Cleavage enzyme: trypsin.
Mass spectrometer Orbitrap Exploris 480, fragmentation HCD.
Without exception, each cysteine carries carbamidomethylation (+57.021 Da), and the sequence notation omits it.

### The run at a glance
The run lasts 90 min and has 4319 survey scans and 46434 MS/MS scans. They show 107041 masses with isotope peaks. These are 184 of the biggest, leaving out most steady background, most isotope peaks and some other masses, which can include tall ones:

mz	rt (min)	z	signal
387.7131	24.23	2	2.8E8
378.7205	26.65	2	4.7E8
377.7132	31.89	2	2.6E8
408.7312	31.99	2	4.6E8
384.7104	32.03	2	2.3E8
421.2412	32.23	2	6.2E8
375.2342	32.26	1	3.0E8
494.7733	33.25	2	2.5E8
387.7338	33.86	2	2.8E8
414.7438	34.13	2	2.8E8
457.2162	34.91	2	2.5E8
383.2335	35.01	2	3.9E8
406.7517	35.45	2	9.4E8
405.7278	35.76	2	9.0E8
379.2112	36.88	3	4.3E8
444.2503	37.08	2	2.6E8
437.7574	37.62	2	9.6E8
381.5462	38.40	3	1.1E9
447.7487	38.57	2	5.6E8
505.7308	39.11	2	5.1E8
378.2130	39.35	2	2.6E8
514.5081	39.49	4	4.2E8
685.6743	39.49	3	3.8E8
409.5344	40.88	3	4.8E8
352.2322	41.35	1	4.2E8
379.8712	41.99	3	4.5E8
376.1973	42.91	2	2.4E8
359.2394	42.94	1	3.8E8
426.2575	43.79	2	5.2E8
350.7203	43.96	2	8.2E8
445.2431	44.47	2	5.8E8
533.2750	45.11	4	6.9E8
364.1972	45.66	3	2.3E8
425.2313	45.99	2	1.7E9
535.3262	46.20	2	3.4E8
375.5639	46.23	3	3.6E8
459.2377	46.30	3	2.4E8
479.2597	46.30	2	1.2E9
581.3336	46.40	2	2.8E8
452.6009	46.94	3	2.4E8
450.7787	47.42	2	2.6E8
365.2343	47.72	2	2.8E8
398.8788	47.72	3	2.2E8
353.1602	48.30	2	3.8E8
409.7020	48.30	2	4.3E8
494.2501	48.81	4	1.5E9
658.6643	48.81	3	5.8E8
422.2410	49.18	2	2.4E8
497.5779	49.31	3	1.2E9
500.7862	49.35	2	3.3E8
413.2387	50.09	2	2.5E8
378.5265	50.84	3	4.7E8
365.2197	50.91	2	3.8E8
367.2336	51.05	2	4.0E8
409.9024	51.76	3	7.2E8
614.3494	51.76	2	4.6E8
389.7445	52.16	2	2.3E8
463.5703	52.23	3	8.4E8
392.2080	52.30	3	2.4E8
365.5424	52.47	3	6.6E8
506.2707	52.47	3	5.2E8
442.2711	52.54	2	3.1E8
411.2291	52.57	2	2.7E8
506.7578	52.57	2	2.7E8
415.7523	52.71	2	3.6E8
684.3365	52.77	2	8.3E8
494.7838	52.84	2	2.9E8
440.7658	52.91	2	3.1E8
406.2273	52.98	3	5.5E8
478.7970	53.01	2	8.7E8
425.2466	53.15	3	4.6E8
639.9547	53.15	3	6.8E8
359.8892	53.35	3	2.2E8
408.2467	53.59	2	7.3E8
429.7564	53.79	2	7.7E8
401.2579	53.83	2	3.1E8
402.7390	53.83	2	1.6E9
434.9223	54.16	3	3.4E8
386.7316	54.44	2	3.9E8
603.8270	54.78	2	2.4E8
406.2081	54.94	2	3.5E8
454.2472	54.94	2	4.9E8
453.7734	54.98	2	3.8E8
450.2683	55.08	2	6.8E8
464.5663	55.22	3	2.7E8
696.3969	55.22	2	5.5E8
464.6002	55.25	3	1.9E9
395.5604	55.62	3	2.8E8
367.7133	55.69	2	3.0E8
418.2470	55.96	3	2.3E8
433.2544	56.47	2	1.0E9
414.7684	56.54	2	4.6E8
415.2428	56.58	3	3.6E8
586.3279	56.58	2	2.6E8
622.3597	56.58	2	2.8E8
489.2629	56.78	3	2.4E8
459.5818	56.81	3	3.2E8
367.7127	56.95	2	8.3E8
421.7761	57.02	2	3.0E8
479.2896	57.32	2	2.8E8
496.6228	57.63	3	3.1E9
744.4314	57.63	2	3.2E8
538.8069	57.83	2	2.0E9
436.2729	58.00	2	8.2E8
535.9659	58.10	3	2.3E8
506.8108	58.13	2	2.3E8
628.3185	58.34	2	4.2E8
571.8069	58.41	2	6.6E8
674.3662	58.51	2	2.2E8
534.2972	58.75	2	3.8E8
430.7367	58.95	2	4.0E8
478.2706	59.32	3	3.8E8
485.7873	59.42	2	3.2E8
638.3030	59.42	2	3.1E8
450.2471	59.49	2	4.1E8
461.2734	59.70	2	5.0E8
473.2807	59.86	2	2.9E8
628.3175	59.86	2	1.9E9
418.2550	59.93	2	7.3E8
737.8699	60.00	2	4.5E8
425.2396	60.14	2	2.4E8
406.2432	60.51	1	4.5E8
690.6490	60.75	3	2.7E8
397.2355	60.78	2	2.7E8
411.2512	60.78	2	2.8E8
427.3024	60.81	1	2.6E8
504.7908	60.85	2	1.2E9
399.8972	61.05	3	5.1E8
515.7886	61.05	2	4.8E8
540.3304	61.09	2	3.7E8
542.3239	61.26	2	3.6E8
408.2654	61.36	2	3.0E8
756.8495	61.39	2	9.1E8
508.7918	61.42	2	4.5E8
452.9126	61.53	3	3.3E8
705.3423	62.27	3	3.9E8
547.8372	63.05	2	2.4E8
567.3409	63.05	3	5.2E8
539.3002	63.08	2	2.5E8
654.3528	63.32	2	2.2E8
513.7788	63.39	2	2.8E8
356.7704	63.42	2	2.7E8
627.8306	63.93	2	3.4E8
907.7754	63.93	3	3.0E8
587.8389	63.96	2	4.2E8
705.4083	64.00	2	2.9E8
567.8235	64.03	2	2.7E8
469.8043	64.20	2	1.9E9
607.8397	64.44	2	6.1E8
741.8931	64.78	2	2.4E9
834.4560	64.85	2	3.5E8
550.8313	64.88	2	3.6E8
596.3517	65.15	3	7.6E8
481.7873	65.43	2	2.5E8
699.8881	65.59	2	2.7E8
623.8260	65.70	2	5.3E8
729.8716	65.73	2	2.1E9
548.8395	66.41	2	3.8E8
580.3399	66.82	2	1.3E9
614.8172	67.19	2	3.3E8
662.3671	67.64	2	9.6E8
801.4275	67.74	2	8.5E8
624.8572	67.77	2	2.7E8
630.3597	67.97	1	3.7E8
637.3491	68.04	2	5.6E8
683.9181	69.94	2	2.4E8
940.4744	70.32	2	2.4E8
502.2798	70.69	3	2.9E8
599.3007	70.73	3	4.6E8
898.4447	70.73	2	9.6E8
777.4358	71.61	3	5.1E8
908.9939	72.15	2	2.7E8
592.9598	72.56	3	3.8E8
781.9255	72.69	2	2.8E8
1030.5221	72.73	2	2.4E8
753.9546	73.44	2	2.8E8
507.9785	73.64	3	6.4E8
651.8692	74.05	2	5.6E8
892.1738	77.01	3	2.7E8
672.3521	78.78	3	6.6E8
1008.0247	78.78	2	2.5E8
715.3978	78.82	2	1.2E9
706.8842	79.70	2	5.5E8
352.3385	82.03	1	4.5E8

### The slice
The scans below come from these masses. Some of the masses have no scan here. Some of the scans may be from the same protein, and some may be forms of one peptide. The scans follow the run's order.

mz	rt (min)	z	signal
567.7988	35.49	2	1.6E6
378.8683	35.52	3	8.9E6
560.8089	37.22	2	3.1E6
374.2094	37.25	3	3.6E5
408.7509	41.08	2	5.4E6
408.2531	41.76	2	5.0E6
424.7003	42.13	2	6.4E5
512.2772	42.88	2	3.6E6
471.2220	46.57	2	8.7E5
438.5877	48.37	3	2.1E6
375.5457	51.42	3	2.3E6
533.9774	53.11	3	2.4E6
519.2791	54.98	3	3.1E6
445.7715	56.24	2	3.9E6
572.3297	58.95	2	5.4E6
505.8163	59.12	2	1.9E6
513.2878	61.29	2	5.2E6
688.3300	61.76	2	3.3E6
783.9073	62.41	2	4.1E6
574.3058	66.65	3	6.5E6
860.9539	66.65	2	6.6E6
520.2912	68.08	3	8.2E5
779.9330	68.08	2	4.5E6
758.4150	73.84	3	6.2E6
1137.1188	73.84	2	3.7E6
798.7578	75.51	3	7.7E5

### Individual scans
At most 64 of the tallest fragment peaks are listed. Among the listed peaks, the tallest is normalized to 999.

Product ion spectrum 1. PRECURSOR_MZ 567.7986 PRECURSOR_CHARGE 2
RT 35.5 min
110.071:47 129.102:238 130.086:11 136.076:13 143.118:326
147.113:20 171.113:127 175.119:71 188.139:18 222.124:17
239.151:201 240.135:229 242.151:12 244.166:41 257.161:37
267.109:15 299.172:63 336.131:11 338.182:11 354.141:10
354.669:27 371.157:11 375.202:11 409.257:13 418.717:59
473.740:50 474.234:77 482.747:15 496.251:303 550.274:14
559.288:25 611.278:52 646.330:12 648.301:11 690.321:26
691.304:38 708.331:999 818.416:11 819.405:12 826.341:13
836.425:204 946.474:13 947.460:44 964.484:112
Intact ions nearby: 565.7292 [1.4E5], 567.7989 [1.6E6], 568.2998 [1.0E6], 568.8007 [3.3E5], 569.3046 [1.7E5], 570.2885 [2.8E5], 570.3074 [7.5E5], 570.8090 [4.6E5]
Top hit: GIQKPDGTYR
Reliability: 0.99
Competing matches: n/a
Peaks accounted for: Y immonium = 136.076 | a2 = 143.118 | b2 = 171.113 | y1 = 175.119 | IQ internal = 242.151 | QK internal = 257.161 | b3 = 299.172 | y2 = 338.182 | y6^2 = 354.669 | PDGT internal = 371.157 | b4-H2O = 409.257 | y7^2 = 418.717 | y8-H2O^2 = 473.740 | y8-NH3^2 = 474.234 | y8^2 = 482.747 | y4 = 496.251 | parent-NH3^2 = 559.288 | y5 = 611.278 | y6-H2O = 690.321 | y6-NH3 = 691.304 | y6 = 708.331 | y7-H2O = 818.416 | y7-NH3 = 819.405 | y7 = 836.425 | y8-H2O = 946.474 | y8-NH3 = 947.460 | y8 = 964.484

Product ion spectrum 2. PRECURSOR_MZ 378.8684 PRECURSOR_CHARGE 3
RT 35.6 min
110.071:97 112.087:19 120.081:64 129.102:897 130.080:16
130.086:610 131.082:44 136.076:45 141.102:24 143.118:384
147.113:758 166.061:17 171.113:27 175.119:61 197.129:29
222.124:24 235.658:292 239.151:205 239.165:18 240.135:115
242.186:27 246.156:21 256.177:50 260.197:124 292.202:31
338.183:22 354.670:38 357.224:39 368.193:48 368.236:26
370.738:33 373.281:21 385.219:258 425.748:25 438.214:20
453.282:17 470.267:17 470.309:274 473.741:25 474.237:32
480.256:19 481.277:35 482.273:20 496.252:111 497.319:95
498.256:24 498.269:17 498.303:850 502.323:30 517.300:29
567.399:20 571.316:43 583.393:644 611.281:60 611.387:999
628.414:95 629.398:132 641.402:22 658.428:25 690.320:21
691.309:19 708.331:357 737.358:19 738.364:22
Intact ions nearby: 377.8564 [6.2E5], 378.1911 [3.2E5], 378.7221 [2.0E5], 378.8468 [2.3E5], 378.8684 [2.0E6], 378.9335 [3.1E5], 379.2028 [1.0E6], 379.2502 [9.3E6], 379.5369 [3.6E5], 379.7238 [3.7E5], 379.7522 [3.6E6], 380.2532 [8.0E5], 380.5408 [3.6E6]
Same neutral mass as scan 1, at another charge and at about the same time. Shared peaks include scan 1's b2, y1, y2, y4, y5, y6 and y6^2.
Top hit: GIQKPDGTYR
Reliability: 0.90
Competing matches: n/a
Peaks accounted for: R-NH3 immonium = 112.087 | Y immonium = 136.076 | a2 = 143.118 | b2 = 171.113 | y1 = 175.119 | y2 = 338.183 | y6^2 = 354.670 | y8-H2O^2 = 473.741 | y8-NH3^2 = 474.237 | y4 = 496.252 | y5 = 611.281 | y6-H2O = 690.320 | y6-NH3 = 691.309 | y6 = 708.331

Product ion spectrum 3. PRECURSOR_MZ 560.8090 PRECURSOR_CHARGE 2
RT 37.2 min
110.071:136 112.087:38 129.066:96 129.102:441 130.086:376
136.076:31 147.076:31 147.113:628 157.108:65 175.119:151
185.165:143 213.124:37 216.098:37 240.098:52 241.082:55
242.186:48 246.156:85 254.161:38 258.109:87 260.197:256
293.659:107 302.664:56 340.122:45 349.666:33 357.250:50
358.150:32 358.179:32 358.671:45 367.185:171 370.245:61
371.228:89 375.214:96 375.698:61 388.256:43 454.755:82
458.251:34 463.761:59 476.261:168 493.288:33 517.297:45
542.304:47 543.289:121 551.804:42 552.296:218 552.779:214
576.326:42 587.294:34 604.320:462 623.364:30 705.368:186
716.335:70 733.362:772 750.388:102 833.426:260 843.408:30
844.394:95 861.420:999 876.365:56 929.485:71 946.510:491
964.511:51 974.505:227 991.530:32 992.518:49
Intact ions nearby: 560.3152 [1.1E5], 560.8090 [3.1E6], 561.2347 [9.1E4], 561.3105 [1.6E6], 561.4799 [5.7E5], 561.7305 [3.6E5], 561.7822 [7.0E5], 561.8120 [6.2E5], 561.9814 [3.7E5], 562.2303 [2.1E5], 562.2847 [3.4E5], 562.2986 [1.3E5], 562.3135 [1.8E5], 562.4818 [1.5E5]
Top hit: RFATQEQIK
Reliability: 0.99
Competing matches: n/a
Peaks accounted for: R-NH3 immonium = 112.087 | y1-H2O = 129.102 | y1-NH3 = 130.086 | y1 = 147.113 | QE-H2O internal = 240.098 | y2-H2O = 242.186 | QE internal = 258.109 | y2 = 260.197 | b5-H2O^2 = 293.659 | b5^2 = 302.664 | b6-H2O^2 = 358.179 | b6-NH3^2 = 358.671 | b6^2 = 367.185 | y3-H2O = 370.245 | y3-NH3 = 371.228 | b3 = 375.214 | y3 = 388.256 | b4-H2O = 458.251 | b4 = 476.261 | y4 = 517.297 | parent-H2O^2 = 551.804 | parent-NH3^2 = 552.296 | a5 = 576.326 | b5-NH3 = 587.294 | b5 = 604.320 | a6 = 705.368 | b6-NH3 = 716.335 | b6 = 733.362 | a7 = 833.426 | b7-H2O = 843.408 | b7-NH3 = 844.394 | b7 = 861.420 | a8 = 946.510 | y8 = 964.511 | b8 = 974.505

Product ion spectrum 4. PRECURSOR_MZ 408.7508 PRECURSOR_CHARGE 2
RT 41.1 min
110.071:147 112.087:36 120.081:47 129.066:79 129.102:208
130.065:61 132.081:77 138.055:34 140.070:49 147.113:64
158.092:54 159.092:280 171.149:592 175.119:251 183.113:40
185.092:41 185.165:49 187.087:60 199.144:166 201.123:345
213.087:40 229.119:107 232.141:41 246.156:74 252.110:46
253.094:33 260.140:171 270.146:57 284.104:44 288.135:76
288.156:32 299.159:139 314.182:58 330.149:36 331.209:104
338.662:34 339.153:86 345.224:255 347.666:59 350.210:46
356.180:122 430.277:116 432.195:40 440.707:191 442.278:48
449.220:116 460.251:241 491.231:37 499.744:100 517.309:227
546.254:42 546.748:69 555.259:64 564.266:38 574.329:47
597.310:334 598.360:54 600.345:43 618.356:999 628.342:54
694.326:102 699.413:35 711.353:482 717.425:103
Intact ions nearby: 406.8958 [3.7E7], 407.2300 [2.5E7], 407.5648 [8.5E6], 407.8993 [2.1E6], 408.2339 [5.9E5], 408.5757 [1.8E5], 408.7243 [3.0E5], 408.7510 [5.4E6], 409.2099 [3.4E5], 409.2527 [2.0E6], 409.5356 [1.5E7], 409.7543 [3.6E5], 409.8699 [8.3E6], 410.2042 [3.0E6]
Top hit: VVTSVVGR
Reliability: 0.99
Competing matches: n/a
Peaks accounted for: R-NH3 immonium = 112.087 | y1-NH3 = 158.092 | a2 = 171.149 | y1 = 175.119 | b2 = 199.144 | y2 = 232.141 | VTS-H2O internal = 270.146 | VTS internal = 288.156 | y3-NH3 = 314.182 | y3 = 331.209 | y7-H2O^2 = 350.210 | y4 = 430.277 | y5 = 517.309 | y6-H2O = 600.345 | y6 = 618.356 | y7-H2O = 699.413 | y7 = 717.425
Likely interfering peptide: VETWNHDVAR [z=3] - b2 = 229.119 | y2 = 246.156 | y3 = 345.224 | y4 = 460.251 | y5 = 597.310 | y6 = 711.353

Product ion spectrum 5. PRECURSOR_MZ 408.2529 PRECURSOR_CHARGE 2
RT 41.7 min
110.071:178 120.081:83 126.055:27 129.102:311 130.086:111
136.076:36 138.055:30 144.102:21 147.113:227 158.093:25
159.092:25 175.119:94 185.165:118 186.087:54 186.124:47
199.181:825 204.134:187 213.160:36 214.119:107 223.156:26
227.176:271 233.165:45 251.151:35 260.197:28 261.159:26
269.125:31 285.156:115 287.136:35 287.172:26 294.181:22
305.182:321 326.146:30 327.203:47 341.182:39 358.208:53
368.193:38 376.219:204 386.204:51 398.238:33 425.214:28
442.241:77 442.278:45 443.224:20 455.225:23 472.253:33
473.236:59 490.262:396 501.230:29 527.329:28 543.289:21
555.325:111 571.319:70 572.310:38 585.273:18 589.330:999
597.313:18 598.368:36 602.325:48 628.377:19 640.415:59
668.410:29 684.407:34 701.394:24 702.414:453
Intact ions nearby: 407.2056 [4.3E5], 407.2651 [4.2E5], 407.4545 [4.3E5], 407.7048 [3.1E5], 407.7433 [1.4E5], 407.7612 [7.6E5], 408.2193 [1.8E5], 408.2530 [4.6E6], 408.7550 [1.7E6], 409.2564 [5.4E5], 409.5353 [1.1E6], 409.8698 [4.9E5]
Top hit: ILVNATGK
Reliability: 0.99
Competing matches: n/a
Peaks accounted for: y1-H2O = 129.102 | y1-NH3 = 130.086 | y1 = 147.113 | NA-CO internal = 158.093 | LV-CO internal = 185.165 | NA internal = 186.087 | y2-H2O = 186.124 | a2 = 199.181 | y2 = 204.134 | LV internal = 213.160 | VN internal = 214.119 | b2 = 227.176 | NAT-H2O internal = 269.125 | VNA internal = 285.156 | NAT internal = 287.136 | y3-H2O = 287.172 | y3 = 305.182 | LVN internal = 327.203 | y4-H2O = 358.208 | y4 = 376.219 | VNAT internal = 386.204 | LVNA internal = 398.238 | y5-H2O = 472.253 | y5-NH3 = 473.236 | y5 = 490.262 | y6-H2O = 571.319 | y6-NH3 = 572.310 | y6 = 589.330 | y7-H2O = 684.407 | y7 = 702.414

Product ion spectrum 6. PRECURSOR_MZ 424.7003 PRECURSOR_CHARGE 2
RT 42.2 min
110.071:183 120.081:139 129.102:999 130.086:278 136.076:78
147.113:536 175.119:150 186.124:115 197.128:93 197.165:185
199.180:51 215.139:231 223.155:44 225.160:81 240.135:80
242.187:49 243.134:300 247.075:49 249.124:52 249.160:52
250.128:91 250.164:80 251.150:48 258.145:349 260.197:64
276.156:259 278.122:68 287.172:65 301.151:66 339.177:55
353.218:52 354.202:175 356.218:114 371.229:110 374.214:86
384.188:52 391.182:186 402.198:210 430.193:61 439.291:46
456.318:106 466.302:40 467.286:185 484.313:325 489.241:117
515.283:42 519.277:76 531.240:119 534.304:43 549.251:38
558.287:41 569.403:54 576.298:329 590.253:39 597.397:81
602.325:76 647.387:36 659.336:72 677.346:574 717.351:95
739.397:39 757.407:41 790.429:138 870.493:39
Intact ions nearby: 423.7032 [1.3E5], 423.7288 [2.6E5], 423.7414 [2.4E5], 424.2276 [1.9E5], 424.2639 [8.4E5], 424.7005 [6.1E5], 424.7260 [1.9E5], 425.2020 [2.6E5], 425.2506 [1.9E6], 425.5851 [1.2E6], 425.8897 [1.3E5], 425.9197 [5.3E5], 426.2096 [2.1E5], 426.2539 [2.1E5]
Top hit: MDIDAAGR
Reliability: 0.90
Competing matches: n/a
Peaks accounted for: y1 = 175.119 | b2 = 247.075 | y4 = 374.214 | y5 = 489.241 | y6 = 602.325 | y7 = 717.351
Likely interfering peptide: KLELITGKDEK [z=3] - y1 = 147.113 | b2 = 242.187 | y2 = 276.156 | b3 = 371.229 | y3 = 391.182 | b4 = 484.313 | y4 = 519.277 | y5 = 576.298 | b5 = 597.397 | y6 = 677.346 | y7 = 790.429

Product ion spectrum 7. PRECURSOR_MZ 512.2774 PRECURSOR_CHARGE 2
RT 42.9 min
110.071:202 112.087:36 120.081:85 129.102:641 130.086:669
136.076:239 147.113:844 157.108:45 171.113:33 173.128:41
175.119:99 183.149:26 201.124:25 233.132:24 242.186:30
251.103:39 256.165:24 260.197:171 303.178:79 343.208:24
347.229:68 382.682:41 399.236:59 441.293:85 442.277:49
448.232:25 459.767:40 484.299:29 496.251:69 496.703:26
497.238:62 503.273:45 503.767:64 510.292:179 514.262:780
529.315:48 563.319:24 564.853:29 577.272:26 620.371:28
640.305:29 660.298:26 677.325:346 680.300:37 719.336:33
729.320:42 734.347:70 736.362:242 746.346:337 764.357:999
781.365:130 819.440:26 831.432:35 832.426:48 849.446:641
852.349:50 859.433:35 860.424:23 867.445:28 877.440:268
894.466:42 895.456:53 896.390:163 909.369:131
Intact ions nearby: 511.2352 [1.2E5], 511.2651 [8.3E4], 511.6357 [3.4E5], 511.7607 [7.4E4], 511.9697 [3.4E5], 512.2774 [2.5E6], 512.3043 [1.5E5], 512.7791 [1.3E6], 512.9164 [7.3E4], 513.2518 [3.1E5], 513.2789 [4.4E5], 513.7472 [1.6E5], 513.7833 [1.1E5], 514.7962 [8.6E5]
Top hit: ERIDYSLK
Reliability: 0.90
Competing matches: REIDYSLK [0.10]
Peaks accounted for under the best match: R-NH3 immonium = 112.087 | y1-H2O = 129.102 | y1-NH3 = 130.086 | Y immonium = 136.076 | y1 = 147.113 | SL-CO internal = 173.128 | SL internal = 201.124 | y2-H2O = 242.186 | YS internal = 251.103 | y2 = 260.197 | y3 = 347.229 | b6^2 = 382.682 | b3 = 399.236 | b4-H2O = 496.251 | b4-NH3 = 497.238 | parent-H2O^2 = 503.273 | parent-NH3^2 = 503.767 | y4 = 510.292 | b4 = 514.262 | b5-NH3 = 660.298 | b5 = 677.325 | a6 = 736.362 | b6-H2O = 746.346 | b6 = 764.357 | a7 = 849.446 | b7-H2O = 859.433 | b7 = 877.440

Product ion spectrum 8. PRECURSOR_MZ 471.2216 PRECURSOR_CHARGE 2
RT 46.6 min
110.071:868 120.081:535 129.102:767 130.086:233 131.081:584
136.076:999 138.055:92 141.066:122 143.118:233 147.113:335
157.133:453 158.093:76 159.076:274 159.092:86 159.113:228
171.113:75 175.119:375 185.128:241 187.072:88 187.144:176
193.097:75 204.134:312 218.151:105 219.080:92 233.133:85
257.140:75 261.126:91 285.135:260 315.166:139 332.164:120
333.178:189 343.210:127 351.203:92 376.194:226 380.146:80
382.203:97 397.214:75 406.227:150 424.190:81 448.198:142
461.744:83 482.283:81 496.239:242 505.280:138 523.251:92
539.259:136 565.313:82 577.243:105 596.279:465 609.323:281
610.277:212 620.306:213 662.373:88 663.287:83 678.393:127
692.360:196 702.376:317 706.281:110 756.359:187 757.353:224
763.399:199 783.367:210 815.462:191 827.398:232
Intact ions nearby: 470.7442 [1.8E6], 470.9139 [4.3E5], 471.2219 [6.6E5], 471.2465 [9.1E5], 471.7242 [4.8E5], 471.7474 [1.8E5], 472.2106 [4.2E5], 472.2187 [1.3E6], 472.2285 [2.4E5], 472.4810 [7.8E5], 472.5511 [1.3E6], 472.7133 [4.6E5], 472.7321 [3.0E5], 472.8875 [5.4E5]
Top hit: SAYDTWAK
Reliability: 0.99
Competing matches: n/a
Peaks accounted for: y1-H2O = 129.102 | y1-NH3 = 130.086 | a2 = 131.081 | Y immonium = 136.076 | b2-H2O = 141.066 | y1 = 147.113 | b2 = 159.076 | W immonium = 159.092 | y2 = 218.151 | YDT internal = 380.146 | y4 = 505.280 | y5 = 620.306 | b6-H2O = 706.281 | y6 = 783.367
Likely interfering peptide: YFHEEIGYNSR [z=3] - y1 = 175.119 | y3 = 376.194 | b3 = 448.198 | y4 = 539.259 | b4 = 577.243 | y5 = 596.279

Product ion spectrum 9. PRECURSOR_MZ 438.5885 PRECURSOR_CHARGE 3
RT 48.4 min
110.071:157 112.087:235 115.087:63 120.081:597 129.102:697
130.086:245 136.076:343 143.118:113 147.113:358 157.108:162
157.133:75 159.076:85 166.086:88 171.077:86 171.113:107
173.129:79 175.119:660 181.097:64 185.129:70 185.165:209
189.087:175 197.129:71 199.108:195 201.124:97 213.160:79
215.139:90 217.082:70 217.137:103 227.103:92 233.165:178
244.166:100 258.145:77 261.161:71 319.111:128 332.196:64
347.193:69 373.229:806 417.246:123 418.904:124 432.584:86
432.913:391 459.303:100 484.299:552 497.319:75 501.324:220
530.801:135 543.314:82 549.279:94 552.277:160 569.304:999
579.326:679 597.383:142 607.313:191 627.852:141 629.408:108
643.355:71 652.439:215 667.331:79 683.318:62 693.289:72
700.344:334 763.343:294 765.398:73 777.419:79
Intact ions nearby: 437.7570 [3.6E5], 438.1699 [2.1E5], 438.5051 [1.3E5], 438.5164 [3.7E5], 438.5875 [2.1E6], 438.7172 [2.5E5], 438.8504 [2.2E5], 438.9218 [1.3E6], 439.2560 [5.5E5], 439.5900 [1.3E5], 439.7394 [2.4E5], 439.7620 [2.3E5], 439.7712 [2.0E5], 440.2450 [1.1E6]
Top hit: RPTVDMIGLRR
Reliability: 0.99
Competing matches: n/a
Peaks accounted for: R-NH3 immonium = 112.087 | IG-CO internal = 143.118 | y1-H2O = 157.108 | IG internal = 171.113 | TV-CO internal = 173.129 | y1 = 175.119 | PT-H2O internal = 181.097 | PT internal = 199.108 | TV internal = 201.124 | y6^2 = 373.229 | parent-H2O^3 = 432.584 | parent-NH3^3 = 432.913 | y4-NH3 = 484.299 | y4 = 501.324 | y9^2 = 530.801 | b5-NH3 = 552.277 | b5 = 569.304 | y10^2 = 579.326 | y5-NH3 = 597.383 | b6-NH3 = 683.318 | b6 = 700.344

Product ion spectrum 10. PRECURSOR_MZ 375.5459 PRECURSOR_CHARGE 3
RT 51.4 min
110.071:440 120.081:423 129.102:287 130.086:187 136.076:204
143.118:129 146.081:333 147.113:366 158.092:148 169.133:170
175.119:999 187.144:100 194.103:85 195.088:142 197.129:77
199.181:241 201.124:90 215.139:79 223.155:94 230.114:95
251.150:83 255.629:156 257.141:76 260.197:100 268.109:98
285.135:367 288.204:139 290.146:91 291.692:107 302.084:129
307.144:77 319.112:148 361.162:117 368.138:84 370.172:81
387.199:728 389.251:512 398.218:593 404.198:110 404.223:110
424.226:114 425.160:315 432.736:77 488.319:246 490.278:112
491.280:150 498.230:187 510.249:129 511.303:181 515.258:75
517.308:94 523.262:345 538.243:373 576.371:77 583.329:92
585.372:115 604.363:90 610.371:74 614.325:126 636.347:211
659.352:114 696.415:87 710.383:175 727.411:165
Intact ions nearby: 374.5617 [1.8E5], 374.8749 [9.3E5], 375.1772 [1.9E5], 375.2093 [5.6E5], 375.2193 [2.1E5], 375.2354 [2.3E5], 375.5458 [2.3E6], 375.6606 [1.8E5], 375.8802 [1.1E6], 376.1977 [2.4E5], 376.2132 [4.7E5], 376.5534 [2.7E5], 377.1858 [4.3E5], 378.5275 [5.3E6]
Top hit: LFHIVQPDR
Reliability: 0.99
Competing matches: n/a
Peaks accounted for: H immonium = 110.071 | F immonium = 120.081 | y1-NH3 = 158.092 | y1 = 175.119 | y3^2 = 194.103 | y2 = 290.146 | y3-NH3 = 370.172 | y3 = 387.199 | b3 = 398.218 | y7-NH3^2 = 424.226 | y7^2 = 432.736 | y4-NH3 = 498.230 | b4 = 511.303 | y4 = 515.258 | b5 = 610.371 | y5 = 614.325 | y6-NH3 = 710.383 | y6 = 727.411

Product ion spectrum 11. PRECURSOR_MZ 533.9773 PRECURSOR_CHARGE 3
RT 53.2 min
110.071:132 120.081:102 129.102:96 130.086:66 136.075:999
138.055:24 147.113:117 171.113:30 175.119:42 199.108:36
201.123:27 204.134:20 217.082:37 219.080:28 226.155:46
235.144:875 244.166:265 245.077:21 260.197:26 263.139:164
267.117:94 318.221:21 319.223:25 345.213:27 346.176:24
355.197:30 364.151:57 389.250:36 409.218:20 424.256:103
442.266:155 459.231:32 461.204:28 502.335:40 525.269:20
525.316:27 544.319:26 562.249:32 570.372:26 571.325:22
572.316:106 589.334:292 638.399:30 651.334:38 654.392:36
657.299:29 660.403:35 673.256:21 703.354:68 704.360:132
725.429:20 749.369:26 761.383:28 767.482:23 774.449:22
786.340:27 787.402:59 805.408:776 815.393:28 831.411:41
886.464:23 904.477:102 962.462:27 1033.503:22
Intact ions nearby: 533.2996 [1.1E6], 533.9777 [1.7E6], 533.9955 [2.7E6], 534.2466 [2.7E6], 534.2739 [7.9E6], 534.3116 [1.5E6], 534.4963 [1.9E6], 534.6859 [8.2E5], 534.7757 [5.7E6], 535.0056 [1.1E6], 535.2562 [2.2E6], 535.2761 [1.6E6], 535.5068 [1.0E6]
Top hit: GIRPTLSTNGTLITR
Reliability: 0.90
Competing matches: n/a
Peaks accounted for: b2 = 171.113 | y1 = 175.119 | y3 = 389.250 | y4 = 502.335 | b5 = 525.316 | b6 = 638.399 | y6 = 660.403 | b7 = 725.429 | y7 = 774.449
Likely interfering peptide: YVTDFPTPK [z=2] - y1 = 147.113 | y2 = 244.166 | b2 = 263.139 | y3 = 345.213 | y4 = 442.266 | y5 = 589.334 | y6 = 704.360 | y7 = 805.408 | y8 = 904.477

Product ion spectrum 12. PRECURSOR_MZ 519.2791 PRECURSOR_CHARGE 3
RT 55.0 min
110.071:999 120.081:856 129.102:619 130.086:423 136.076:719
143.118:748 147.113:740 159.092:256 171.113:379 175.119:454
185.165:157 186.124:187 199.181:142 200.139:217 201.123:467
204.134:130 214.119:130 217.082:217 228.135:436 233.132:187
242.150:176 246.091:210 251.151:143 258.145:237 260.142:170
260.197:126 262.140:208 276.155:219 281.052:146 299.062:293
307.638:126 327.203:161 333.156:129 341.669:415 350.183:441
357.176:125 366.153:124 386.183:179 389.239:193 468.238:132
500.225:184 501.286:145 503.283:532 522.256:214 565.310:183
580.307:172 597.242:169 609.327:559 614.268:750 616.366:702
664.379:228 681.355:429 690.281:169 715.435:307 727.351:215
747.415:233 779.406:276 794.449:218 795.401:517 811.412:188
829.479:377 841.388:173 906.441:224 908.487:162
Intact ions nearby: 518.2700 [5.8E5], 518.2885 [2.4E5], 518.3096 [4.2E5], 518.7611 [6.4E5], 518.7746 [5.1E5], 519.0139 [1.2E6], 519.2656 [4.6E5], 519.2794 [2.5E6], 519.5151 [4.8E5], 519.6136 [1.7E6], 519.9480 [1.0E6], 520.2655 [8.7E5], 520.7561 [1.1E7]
Top hit: FTHNNINVLNLEK
Reliability: 0.99
Competing matches: n/a
Peaks accounted for: H immonium = 110.071 | F immonium = 120.081 | y1-H2O = 129.102 | y1-NH3 = 130.086 | y1 = 147.113 | y2-H2O = 258.145 | y2 = 276.155 | b5^2 = 307.638 | INV internal = 327.203 | NLE internal = 357.176 | HNN internal = 366.153 | b3 = 386.183 | y3 = 389.239 | b4 = 500.225 | y4 = 503.283 | b5-NH3 = 597.242 | b5 = 614.268 | y5 = 616.366 | y6 = 715.435 | b6 = 727.351 | y7 = 829.479 | b7 = 841.388

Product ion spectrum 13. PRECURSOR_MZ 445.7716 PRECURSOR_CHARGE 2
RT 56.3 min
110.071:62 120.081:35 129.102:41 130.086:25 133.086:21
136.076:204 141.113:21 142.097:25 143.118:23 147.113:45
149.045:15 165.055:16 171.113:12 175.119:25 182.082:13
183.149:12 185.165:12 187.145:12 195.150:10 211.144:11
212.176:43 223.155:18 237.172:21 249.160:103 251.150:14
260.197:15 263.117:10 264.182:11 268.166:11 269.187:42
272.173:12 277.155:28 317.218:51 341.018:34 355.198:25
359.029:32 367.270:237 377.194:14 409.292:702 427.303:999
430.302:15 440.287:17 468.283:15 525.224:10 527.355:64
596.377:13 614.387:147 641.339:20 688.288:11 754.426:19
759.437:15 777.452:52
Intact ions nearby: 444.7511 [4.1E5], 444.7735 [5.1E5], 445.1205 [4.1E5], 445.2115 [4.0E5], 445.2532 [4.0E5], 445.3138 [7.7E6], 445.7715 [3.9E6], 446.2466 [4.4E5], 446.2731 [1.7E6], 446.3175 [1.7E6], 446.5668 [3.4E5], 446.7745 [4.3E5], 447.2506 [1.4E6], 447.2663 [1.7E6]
Top hit: LYSPIGLK
Reliability: 0.99
Competing matches: n/a
Peaks accounted for: y1-H2O = 129.102 | y1-NH3 = 130.086 | Y immonium = 136.076 | y1 = 147.113 | a2 = 249.160 | y2 = 260.197 | y5^2 = 264.182 | PIG internal = 268.166 | b2 = 277.155 | y3 = 317.218 | SPIG internal = 355.198 | y4 = 430.302 | y5 = 527.355 | y6-H2O = 596.377 | y6 = 614.387 | y7-H2O = 759.437 | y7 = 777.452

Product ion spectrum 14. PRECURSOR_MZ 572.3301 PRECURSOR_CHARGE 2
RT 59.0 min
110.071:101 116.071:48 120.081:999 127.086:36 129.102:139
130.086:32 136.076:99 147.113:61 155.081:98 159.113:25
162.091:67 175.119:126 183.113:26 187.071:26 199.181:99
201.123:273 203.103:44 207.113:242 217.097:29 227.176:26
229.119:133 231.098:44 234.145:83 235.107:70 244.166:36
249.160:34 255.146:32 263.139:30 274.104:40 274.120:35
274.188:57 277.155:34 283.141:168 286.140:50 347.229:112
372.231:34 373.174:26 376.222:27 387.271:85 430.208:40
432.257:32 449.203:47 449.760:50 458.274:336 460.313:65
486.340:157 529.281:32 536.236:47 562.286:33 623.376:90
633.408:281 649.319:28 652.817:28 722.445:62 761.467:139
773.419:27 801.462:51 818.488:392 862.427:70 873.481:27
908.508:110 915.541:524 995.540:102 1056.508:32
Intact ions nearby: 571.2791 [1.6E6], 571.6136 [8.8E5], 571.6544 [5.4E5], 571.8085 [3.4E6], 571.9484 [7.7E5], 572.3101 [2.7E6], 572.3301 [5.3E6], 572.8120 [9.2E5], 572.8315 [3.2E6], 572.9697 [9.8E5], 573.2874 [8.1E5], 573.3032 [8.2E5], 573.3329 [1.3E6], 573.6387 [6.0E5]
Top hit: VEPGQFVIVR
Reliability: 0.99
Competing matches: n/a
Peaks accounted for: F immonium = 120.081 | PG-CO internal = 127.086 | PG internal = 155.081 | y1 = 175.119 | a2 = 201.123 | b2 = 229.119 | y2 = 274.188 | PGQ internal = 283.141 | y3 = 387.271 | PGQF internal = 430.208 | y8-NH3^2 = 449.760 | y8^2 = 458.274 | y4 = 486.340 | PGQFV internal = 529.281 | y5 = 633.408 | y6 = 761.467 | y7-NH3 = 801.462 | y7 = 818.488 | y8 = 915.541
Likely interfering peptide: FSGEVYILSK [z=2] - y1 = 147.113 | y2 = 234.145 | b2 = 235.107 | y3 = 347.229 | y4 = 460.313 | y5 = 623.376 | y6 = 722.445 | y8 = 908.508 | y9 = 995.540

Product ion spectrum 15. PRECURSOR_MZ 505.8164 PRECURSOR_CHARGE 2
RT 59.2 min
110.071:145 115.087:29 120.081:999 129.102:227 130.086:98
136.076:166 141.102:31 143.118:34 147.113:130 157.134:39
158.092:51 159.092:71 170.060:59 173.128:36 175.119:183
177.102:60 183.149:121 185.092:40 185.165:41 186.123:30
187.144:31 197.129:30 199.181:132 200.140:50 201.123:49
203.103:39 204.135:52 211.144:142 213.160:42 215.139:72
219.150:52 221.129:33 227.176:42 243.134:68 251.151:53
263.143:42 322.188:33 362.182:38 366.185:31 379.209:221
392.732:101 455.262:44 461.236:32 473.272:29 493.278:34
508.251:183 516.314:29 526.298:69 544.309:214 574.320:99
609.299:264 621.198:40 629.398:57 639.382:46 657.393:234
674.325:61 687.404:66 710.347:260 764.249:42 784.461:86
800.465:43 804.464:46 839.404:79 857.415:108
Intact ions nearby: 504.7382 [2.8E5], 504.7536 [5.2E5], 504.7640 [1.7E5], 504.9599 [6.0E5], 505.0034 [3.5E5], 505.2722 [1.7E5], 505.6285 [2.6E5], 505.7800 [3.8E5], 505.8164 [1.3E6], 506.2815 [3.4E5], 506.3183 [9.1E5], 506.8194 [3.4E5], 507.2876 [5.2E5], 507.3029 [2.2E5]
Top hit: LLPLIEQGK
Reliability: 0.90
Competing matches: n/a
Peaks accounted for: y1-H2O = 129.102 | y1-NH3 = 130.086 | y1 = 147.113 | y2-H2O = 186.123 | a2 = 199.181 | y2 = 204.135 | b2 = 227.176 | y7^2 = 392.732 | y4 = 461.236 | y5 = 574.320 | y6 = 687.404 | y7 = 784.461

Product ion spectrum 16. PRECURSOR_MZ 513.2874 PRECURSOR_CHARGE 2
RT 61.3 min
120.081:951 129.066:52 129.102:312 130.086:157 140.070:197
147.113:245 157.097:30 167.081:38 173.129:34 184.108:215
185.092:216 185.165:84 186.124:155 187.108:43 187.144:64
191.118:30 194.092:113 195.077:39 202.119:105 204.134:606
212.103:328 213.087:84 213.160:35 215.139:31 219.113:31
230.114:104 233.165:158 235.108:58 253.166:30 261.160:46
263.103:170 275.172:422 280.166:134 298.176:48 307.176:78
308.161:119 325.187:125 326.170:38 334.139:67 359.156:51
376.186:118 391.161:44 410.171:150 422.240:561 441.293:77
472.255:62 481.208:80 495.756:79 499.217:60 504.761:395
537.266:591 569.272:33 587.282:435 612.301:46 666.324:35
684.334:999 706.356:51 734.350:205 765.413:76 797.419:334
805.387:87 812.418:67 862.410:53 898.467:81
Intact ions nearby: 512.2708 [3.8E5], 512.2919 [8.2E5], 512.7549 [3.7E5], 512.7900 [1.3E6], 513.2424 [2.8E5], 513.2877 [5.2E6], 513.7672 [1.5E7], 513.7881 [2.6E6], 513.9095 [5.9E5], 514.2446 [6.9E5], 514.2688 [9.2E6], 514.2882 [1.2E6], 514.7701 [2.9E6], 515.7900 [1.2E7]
Top hit: FLTEQIFK
Reliability: 0.75
Competing matches: n/a
Peaks accounted for: F immonium = 120.081 | y1-H2O = 129.102 | y1-NH3 = 130.086 | y1 = 147.113 | a2 = 233.165 | b2 = 261.160 | y6 = 765.413
Likely interfering peptide: QTIFDFAGK [z=2] - y2 = 204.134 | b2 = 230.114 | y3 = 275.172 | y4 = 422.240 | y5 = 537.266 | y6 = 684.334 | y7 = 797.419 | y8 = 898.467

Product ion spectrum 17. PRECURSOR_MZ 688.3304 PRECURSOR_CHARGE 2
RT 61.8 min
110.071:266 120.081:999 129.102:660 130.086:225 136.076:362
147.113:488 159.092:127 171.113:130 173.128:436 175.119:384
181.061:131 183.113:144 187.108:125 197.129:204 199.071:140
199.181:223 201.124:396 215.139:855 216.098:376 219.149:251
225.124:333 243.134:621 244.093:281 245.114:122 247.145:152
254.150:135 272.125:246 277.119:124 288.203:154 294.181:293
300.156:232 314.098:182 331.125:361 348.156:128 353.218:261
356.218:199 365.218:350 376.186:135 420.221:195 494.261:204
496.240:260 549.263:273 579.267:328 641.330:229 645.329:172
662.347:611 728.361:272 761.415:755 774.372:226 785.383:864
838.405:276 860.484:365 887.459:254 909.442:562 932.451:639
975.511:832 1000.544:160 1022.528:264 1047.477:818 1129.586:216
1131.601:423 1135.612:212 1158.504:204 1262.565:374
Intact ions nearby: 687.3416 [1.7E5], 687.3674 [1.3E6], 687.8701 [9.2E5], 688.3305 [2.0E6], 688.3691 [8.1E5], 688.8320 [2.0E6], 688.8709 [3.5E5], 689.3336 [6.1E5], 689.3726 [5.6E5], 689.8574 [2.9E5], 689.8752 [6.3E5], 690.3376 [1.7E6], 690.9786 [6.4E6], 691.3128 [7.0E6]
Top hit: ISQDFGSFEAFK
Reliability: 0.99
Competing matches: n/a
Peaks accounted for: F immonium = 120.081 | y1-H2O = 129.102 | y1-NH3 = 130.086 | y1 = 147.113 | a2 = 173.128 | b2-H2O = 183.113 | b2 = 201.124 | y2 = 294.181 | SQD internal = 331.125 | FEA internal = 348.156 | y3 = 365.218 | y4 = 494.261 | y10-H2O^2 = 579.267 | y5 = 641.330 | y6 = 728.361 | y7 = 785.383 | y8 = 932.451 | y9 = 1047.477 | y10-NH3 = 1158.504 | y11 = 1262.565

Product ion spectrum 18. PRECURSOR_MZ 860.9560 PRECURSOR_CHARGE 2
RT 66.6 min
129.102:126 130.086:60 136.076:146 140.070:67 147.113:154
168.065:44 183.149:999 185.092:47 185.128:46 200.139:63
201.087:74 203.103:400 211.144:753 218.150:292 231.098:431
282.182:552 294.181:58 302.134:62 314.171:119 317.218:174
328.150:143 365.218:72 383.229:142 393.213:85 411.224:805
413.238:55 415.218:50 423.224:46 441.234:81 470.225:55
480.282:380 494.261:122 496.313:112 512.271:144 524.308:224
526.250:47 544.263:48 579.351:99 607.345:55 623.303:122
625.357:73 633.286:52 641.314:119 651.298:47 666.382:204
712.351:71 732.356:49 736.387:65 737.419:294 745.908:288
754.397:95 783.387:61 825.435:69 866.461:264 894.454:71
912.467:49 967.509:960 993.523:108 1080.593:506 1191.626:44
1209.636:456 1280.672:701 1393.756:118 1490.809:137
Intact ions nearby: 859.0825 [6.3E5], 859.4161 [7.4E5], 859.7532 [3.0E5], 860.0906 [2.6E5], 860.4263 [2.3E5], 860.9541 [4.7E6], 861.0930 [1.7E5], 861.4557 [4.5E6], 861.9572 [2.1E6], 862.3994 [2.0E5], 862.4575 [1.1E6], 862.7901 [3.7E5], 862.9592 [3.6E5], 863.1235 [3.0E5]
Top hit: TEPLAEITEASVYVAK
Reliability: 0.99
Competing matches: n/a
Peaks accounted for: y1-H2O = 129.102 | y1-NH3 = 130.086 | Y immonium = 136.076 | y1 = 147.113 | PL-CO internal = 183.149 | LA internal = 185.128 | y2-H2O = 200.139 | AE internal = 201.087 | a2 = 203.103 | PL internal = 211.144 | y2 = 218.150 | b2 = 231.098 | PLA internal = 282.182 | TEA internal = 302.134 | LAE internal = 314.171 | y3 = 317.218 | b3 = 328.150 | EPLA internal = 411.224 | a4 = 413.238 | AEIT internal = 415.218 | b4-H2O = 423.224 | b4 = 441.234 | y4 = 480.282 | b5-H2O = 494.261 | b5 = 512.271 | PLAEI internal = 524.308 | y5 = 579.351 | b6-H2O = 623.303 | PLAEIT internal = 625.357 | b6 = 641.314 | y6 = 666.382 | b7-H2O = 736.387 | y7 = 737.419 | y14^2 = 745.908 | b7 = 754.397 | y8 = 866.461 | y9 = 967.509 | y10 = 1080.593 | y11-H2O = 1191.626 | y11 = 1209.636 | y12 = 1280.672 | y13 = 1393.756 | y14 = 1490.809

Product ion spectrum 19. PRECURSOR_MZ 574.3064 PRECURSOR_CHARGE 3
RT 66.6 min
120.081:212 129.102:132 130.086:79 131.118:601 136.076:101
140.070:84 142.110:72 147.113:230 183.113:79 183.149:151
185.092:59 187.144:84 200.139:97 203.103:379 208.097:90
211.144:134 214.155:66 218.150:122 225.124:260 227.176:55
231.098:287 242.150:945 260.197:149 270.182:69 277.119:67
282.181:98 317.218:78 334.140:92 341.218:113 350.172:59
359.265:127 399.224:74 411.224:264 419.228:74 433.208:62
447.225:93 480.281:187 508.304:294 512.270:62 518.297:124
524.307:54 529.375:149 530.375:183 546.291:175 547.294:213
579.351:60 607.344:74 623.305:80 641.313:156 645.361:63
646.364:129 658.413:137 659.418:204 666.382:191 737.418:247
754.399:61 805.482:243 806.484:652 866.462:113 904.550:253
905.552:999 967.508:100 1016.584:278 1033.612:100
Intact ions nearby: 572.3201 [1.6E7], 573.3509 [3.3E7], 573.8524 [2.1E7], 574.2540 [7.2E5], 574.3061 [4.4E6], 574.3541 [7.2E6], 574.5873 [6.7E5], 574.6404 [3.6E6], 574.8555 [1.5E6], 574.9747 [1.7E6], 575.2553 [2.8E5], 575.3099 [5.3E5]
The same neutral mass as scan 18, at another charge and at about the same time. Shared peaks include scan 18's y2, y3, y4, y5, y6, y7, y8 and y9.
Top hit: TEPLAEITEASVYVAK
Reliability: 0.99
Competing matches: n/a
Peaks accounted for: y1-H2O = 129.102 | y1-NH3 = 130.086 | Y immonium = 136.076 | y1 = 147.113 | y2-H2O = 200.139 | a2 = 203.103 | y2 = 218.150 | b2 = 231.098 | PLA internal = 282.181 | y3 = 317.218 | SVY internal = 350.172 | EPLA internal = 411.224 | y4 = 480.281 | b5 = 512.270 | PLAEI internal = 524.307 | y5 = 579.351 | b6-H2O = 623.305 | b6 = 641.313 | y6 = 666.382 | y7 = 737.418 | b7 = 754.399 | y8 = 866.462 | y9 = 967.508
Likely interfering peptide: IQVFEGLVIK [z=2] - b2 = 242.150 | y2 = 260.197 | b3 = 341.218 | y3 = 359.265 | y6 = 658.413 | y7 = 805.482 | y8 = 904.550

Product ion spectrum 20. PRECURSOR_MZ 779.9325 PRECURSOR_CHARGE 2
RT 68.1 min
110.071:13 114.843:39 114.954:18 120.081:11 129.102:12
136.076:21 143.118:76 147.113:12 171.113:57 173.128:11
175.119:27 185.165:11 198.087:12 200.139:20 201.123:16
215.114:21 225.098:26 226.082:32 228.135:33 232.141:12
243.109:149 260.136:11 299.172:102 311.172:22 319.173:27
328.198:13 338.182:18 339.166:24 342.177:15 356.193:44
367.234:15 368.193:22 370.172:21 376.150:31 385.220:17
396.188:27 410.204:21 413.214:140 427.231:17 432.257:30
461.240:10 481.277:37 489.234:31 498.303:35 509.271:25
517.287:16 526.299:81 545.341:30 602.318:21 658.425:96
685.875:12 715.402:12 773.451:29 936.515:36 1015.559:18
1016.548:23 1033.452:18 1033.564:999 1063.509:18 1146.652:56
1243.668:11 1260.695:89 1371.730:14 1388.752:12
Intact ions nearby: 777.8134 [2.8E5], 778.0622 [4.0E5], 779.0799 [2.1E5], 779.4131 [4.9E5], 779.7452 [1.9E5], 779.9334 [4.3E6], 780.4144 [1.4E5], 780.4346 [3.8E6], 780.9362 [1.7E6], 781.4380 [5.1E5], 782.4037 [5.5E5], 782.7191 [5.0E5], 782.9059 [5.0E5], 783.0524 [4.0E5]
Top hit: AVQNIPYDIILSGR
Reliability: 0.99
Competing matches: n/a
Peaks accounted for: Y immonium = 136.076 | a2 = 143.118 | b2 = 171.113 | LS-CO internal = 173.128 | y1 = 175.119 | VQ-CO internal = 200.139 | LS internal = 201.123 | y2-NH3 = 215.114 | VQ internal = 228.135 | y2 = 232.141 | QN internal = 243.109 | b3 = 299.172 | y3 = 319.173 | VQN internal = 342.177 | QNI internal = 356.193 | PYD internal = 376.150 | a4 = 385.220 | b4-NH3 = 396.188 | b4 = 413.214 | y4 = 432.257 | IPYD internal = 489.234 | a5 = 498.303 | b5-NH3 = 509.271 | y9^2 = 517.287 | b5 = 526.299 | y5 = 545.341 | PYDII internal = 602.318 | y6 = 658.425 | y12-H2O^2 = 685.875 | PYDIIL internal = 715.402 | y7 = 773.451 | y8 = 936.515 | y9-H2O = 1015.559 | y9-NH3 = 1016.548 | y9 = 1033.564 | y10 = 1146.652 | y11-NH3 = 1243.668 | y11 = 1260.695 | y12-NH3 = 1371.730 | y12 = 1388.752

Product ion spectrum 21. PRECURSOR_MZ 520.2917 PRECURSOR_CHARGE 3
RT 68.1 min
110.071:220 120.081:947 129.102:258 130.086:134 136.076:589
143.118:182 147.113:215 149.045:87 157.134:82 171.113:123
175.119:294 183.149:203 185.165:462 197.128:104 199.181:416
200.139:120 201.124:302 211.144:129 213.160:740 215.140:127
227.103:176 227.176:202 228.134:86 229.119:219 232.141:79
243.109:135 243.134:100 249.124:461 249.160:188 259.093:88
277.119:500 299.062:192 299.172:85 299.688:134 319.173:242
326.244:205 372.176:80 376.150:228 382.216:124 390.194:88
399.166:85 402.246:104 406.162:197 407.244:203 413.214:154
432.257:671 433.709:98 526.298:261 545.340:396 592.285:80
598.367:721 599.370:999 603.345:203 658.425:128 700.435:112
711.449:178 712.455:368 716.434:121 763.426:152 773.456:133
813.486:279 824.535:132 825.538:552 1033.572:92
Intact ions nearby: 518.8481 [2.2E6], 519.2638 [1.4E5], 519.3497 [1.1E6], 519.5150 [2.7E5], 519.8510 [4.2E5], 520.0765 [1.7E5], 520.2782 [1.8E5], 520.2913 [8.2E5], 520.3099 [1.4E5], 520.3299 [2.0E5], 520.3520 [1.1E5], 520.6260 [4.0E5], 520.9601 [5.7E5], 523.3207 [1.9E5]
The same neutral mass as scan 20, in a different charge state and at about the same time. The peaks in common include that scan's y1, y2, y3, y4, y5, y6, y7 and y9.
Top hit: AVQNIPYDIILSGR
Reliability: 0.99
Competing matches: n/a
Peaks accounted for: Y immonium = 136.076 | a2 = 143.118 | b2 = 171.113 | y1 = 175.119 | y2 = 232.141 | b3 = 299.172 | y3 = 319.173 | PYD internal = 376.150 | b4 = 413.214 | y4 = 432.257 | b5 = 526.298 | y5 = 545.340 | y6 = 658.425 | y7 = 773.456 | y9 = 1033.572
Likely interfering peptide: VLILPVGIGR [z=2] - b2 = 213.160 | b3 = 326.244 | y4 = 402.246 | y6 = 598.367 | y7 = 711.449 | y8 = 824.535

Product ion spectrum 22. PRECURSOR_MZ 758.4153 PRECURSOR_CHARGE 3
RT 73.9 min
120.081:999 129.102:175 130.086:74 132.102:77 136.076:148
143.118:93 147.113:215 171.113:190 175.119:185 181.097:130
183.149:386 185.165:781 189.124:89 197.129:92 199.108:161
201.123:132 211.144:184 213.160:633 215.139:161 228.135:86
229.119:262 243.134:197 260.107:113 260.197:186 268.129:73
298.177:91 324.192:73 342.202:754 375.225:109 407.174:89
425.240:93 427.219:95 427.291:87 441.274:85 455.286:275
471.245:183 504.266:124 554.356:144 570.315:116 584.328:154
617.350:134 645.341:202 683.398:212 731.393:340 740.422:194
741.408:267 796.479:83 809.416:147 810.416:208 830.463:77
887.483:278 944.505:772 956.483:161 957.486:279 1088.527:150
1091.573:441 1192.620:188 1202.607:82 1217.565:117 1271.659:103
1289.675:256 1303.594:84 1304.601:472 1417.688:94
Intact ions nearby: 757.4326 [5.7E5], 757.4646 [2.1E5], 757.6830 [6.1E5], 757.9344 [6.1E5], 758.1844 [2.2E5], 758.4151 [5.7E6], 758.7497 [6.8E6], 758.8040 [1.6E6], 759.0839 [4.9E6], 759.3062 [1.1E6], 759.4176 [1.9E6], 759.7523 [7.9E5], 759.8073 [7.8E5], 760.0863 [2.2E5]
Top hit: IVEIVELTSPTFGGVNLEDIK
Reliability: 0.99
Competing matches: n/a
Peaks accounted for: F immonium = 120.081 | y1-H2O = 129.102 | y1-NH3 = 130.086 | y1 = 147.113 | PT-CO internal = 171.113 | PT-H2O internal = 181.097 | a2 = 185.165 | LT-H2O internal = 197.129 | PT internal = 199.108 | VE-CO internal = 201.123 | b2 = 213.160 | LT internal = 215.139 | NL internal = 228.135 | VE internal = 229.119 | EI internal = 243.134 | y2 = 260.197 | b3-H2O = 324.192 | b3 = 342.202 | y3 = 375.225 | a4 = 427.291 | VEIV internal = 441.274 | b4 = 455.286 | EIVE internal = 471.245 | y4 = 504.266 | b5 = 554.356 | y5 = 617.350 | y12^2 = 645.341 | b6 = 683.398 | y6 = 731.393 | b7 = 796.479 | y7 = 830.463 | y8 = 887.483 | y9 = 944.505 | y10 = 1091.573 | y11 = 1192.620 | y12-H2O = 1271.659 | y12 = 1289.675

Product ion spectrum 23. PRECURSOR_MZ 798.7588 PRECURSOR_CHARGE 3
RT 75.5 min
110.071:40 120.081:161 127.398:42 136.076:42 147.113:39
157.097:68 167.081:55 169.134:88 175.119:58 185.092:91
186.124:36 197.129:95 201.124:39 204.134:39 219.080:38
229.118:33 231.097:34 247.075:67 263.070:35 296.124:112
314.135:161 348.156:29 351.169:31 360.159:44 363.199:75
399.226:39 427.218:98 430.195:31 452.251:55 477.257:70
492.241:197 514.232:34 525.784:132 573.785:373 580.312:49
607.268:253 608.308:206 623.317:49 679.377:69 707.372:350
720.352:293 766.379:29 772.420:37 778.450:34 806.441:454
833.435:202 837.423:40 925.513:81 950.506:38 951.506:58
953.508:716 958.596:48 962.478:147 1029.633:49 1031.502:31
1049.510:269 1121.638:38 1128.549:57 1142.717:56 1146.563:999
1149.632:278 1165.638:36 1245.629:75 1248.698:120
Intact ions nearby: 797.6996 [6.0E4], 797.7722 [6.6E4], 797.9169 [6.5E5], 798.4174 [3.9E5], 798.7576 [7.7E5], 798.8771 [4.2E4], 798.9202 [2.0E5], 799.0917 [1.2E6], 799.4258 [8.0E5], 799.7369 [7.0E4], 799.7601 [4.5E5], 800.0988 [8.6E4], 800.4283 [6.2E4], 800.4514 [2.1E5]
Top hit: DLLEHVVFPVVPSELLDESTR
Reliability: 0.99
Competing matches: n/a
Peaks accounted for: H immonium = 110.071 | F immonium = 120.081 | PS-CO internal = 157.097 | PS-H2O internal = 167.081 | PV-CO internal = 169.134 | y1 = 175.119 | PS internal = 185.092 | PV internal = 197.129 | a2 = 201.124 | b2 = 229.118 | PSE-H2O internal = 296.124 | PSE internal = 314.135 | y3 = 363.199 | PSEL internal = 427.218 | b8^2 = 477.257 | y4 = 492.241 | b9^2 = 525.784 | y10^2 = 573.785 | a5 = 580.312 | y5 = 607.268 | b5 = 608.308 | y11^2 = 623.317 | a6 = 679.377 | b6 = 707.372 | y6 = 720.352 | a7 = 778.450 | b7 = 806.441 | y7 = 833.435 | a8 = 925.513 | b8 = 953.508 | y8 = 962.478 | y9-H2O = 1031.502 | y9 = 1049.510 | a10 = 1121.638 | y10-H2O = 1128.549 | y10 = 1146.563 | b10 = 1149.632 | y11 = 1245.629 | b11 = 1248.698

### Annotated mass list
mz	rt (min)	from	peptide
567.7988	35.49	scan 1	GIQKPDGTYR
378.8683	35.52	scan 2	GIQKPDGTYR
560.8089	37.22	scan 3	RFATQEQIK
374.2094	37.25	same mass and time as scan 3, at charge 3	RFATQEQIK
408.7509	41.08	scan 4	VVTSVVGR
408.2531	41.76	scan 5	ILVNATGK
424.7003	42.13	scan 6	MDIDAAGR
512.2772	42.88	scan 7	ERIDYSLK
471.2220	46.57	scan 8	SAYDTWAK
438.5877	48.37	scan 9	RPTVDMIGLRR
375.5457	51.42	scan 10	LFHIVQPDR
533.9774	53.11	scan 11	GIRPTLSTNGTLITR
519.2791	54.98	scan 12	FTHNNINVLNLEK
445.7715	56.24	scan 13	LYSPIGLK
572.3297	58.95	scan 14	VEPGQFVIVR
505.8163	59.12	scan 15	LLPLIEQGK
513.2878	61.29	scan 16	FLTEQIFK (uncertain)
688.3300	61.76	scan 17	ISQDFGSFEAFK
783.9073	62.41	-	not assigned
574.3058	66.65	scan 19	TEPLAEITEASVYVAK
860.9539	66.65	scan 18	TEPLAEITEASVYVAK
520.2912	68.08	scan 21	AVQNIPYDIILSGR
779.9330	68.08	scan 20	AVQNIPYDIILSGR
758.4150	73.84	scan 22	IVEIVELTSPTFGGVNLEDIK
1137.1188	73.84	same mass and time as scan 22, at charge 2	IVEIVELTSPTFGGVNLEDIK
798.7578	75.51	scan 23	DLLEHVVFPVVPSELLDESTR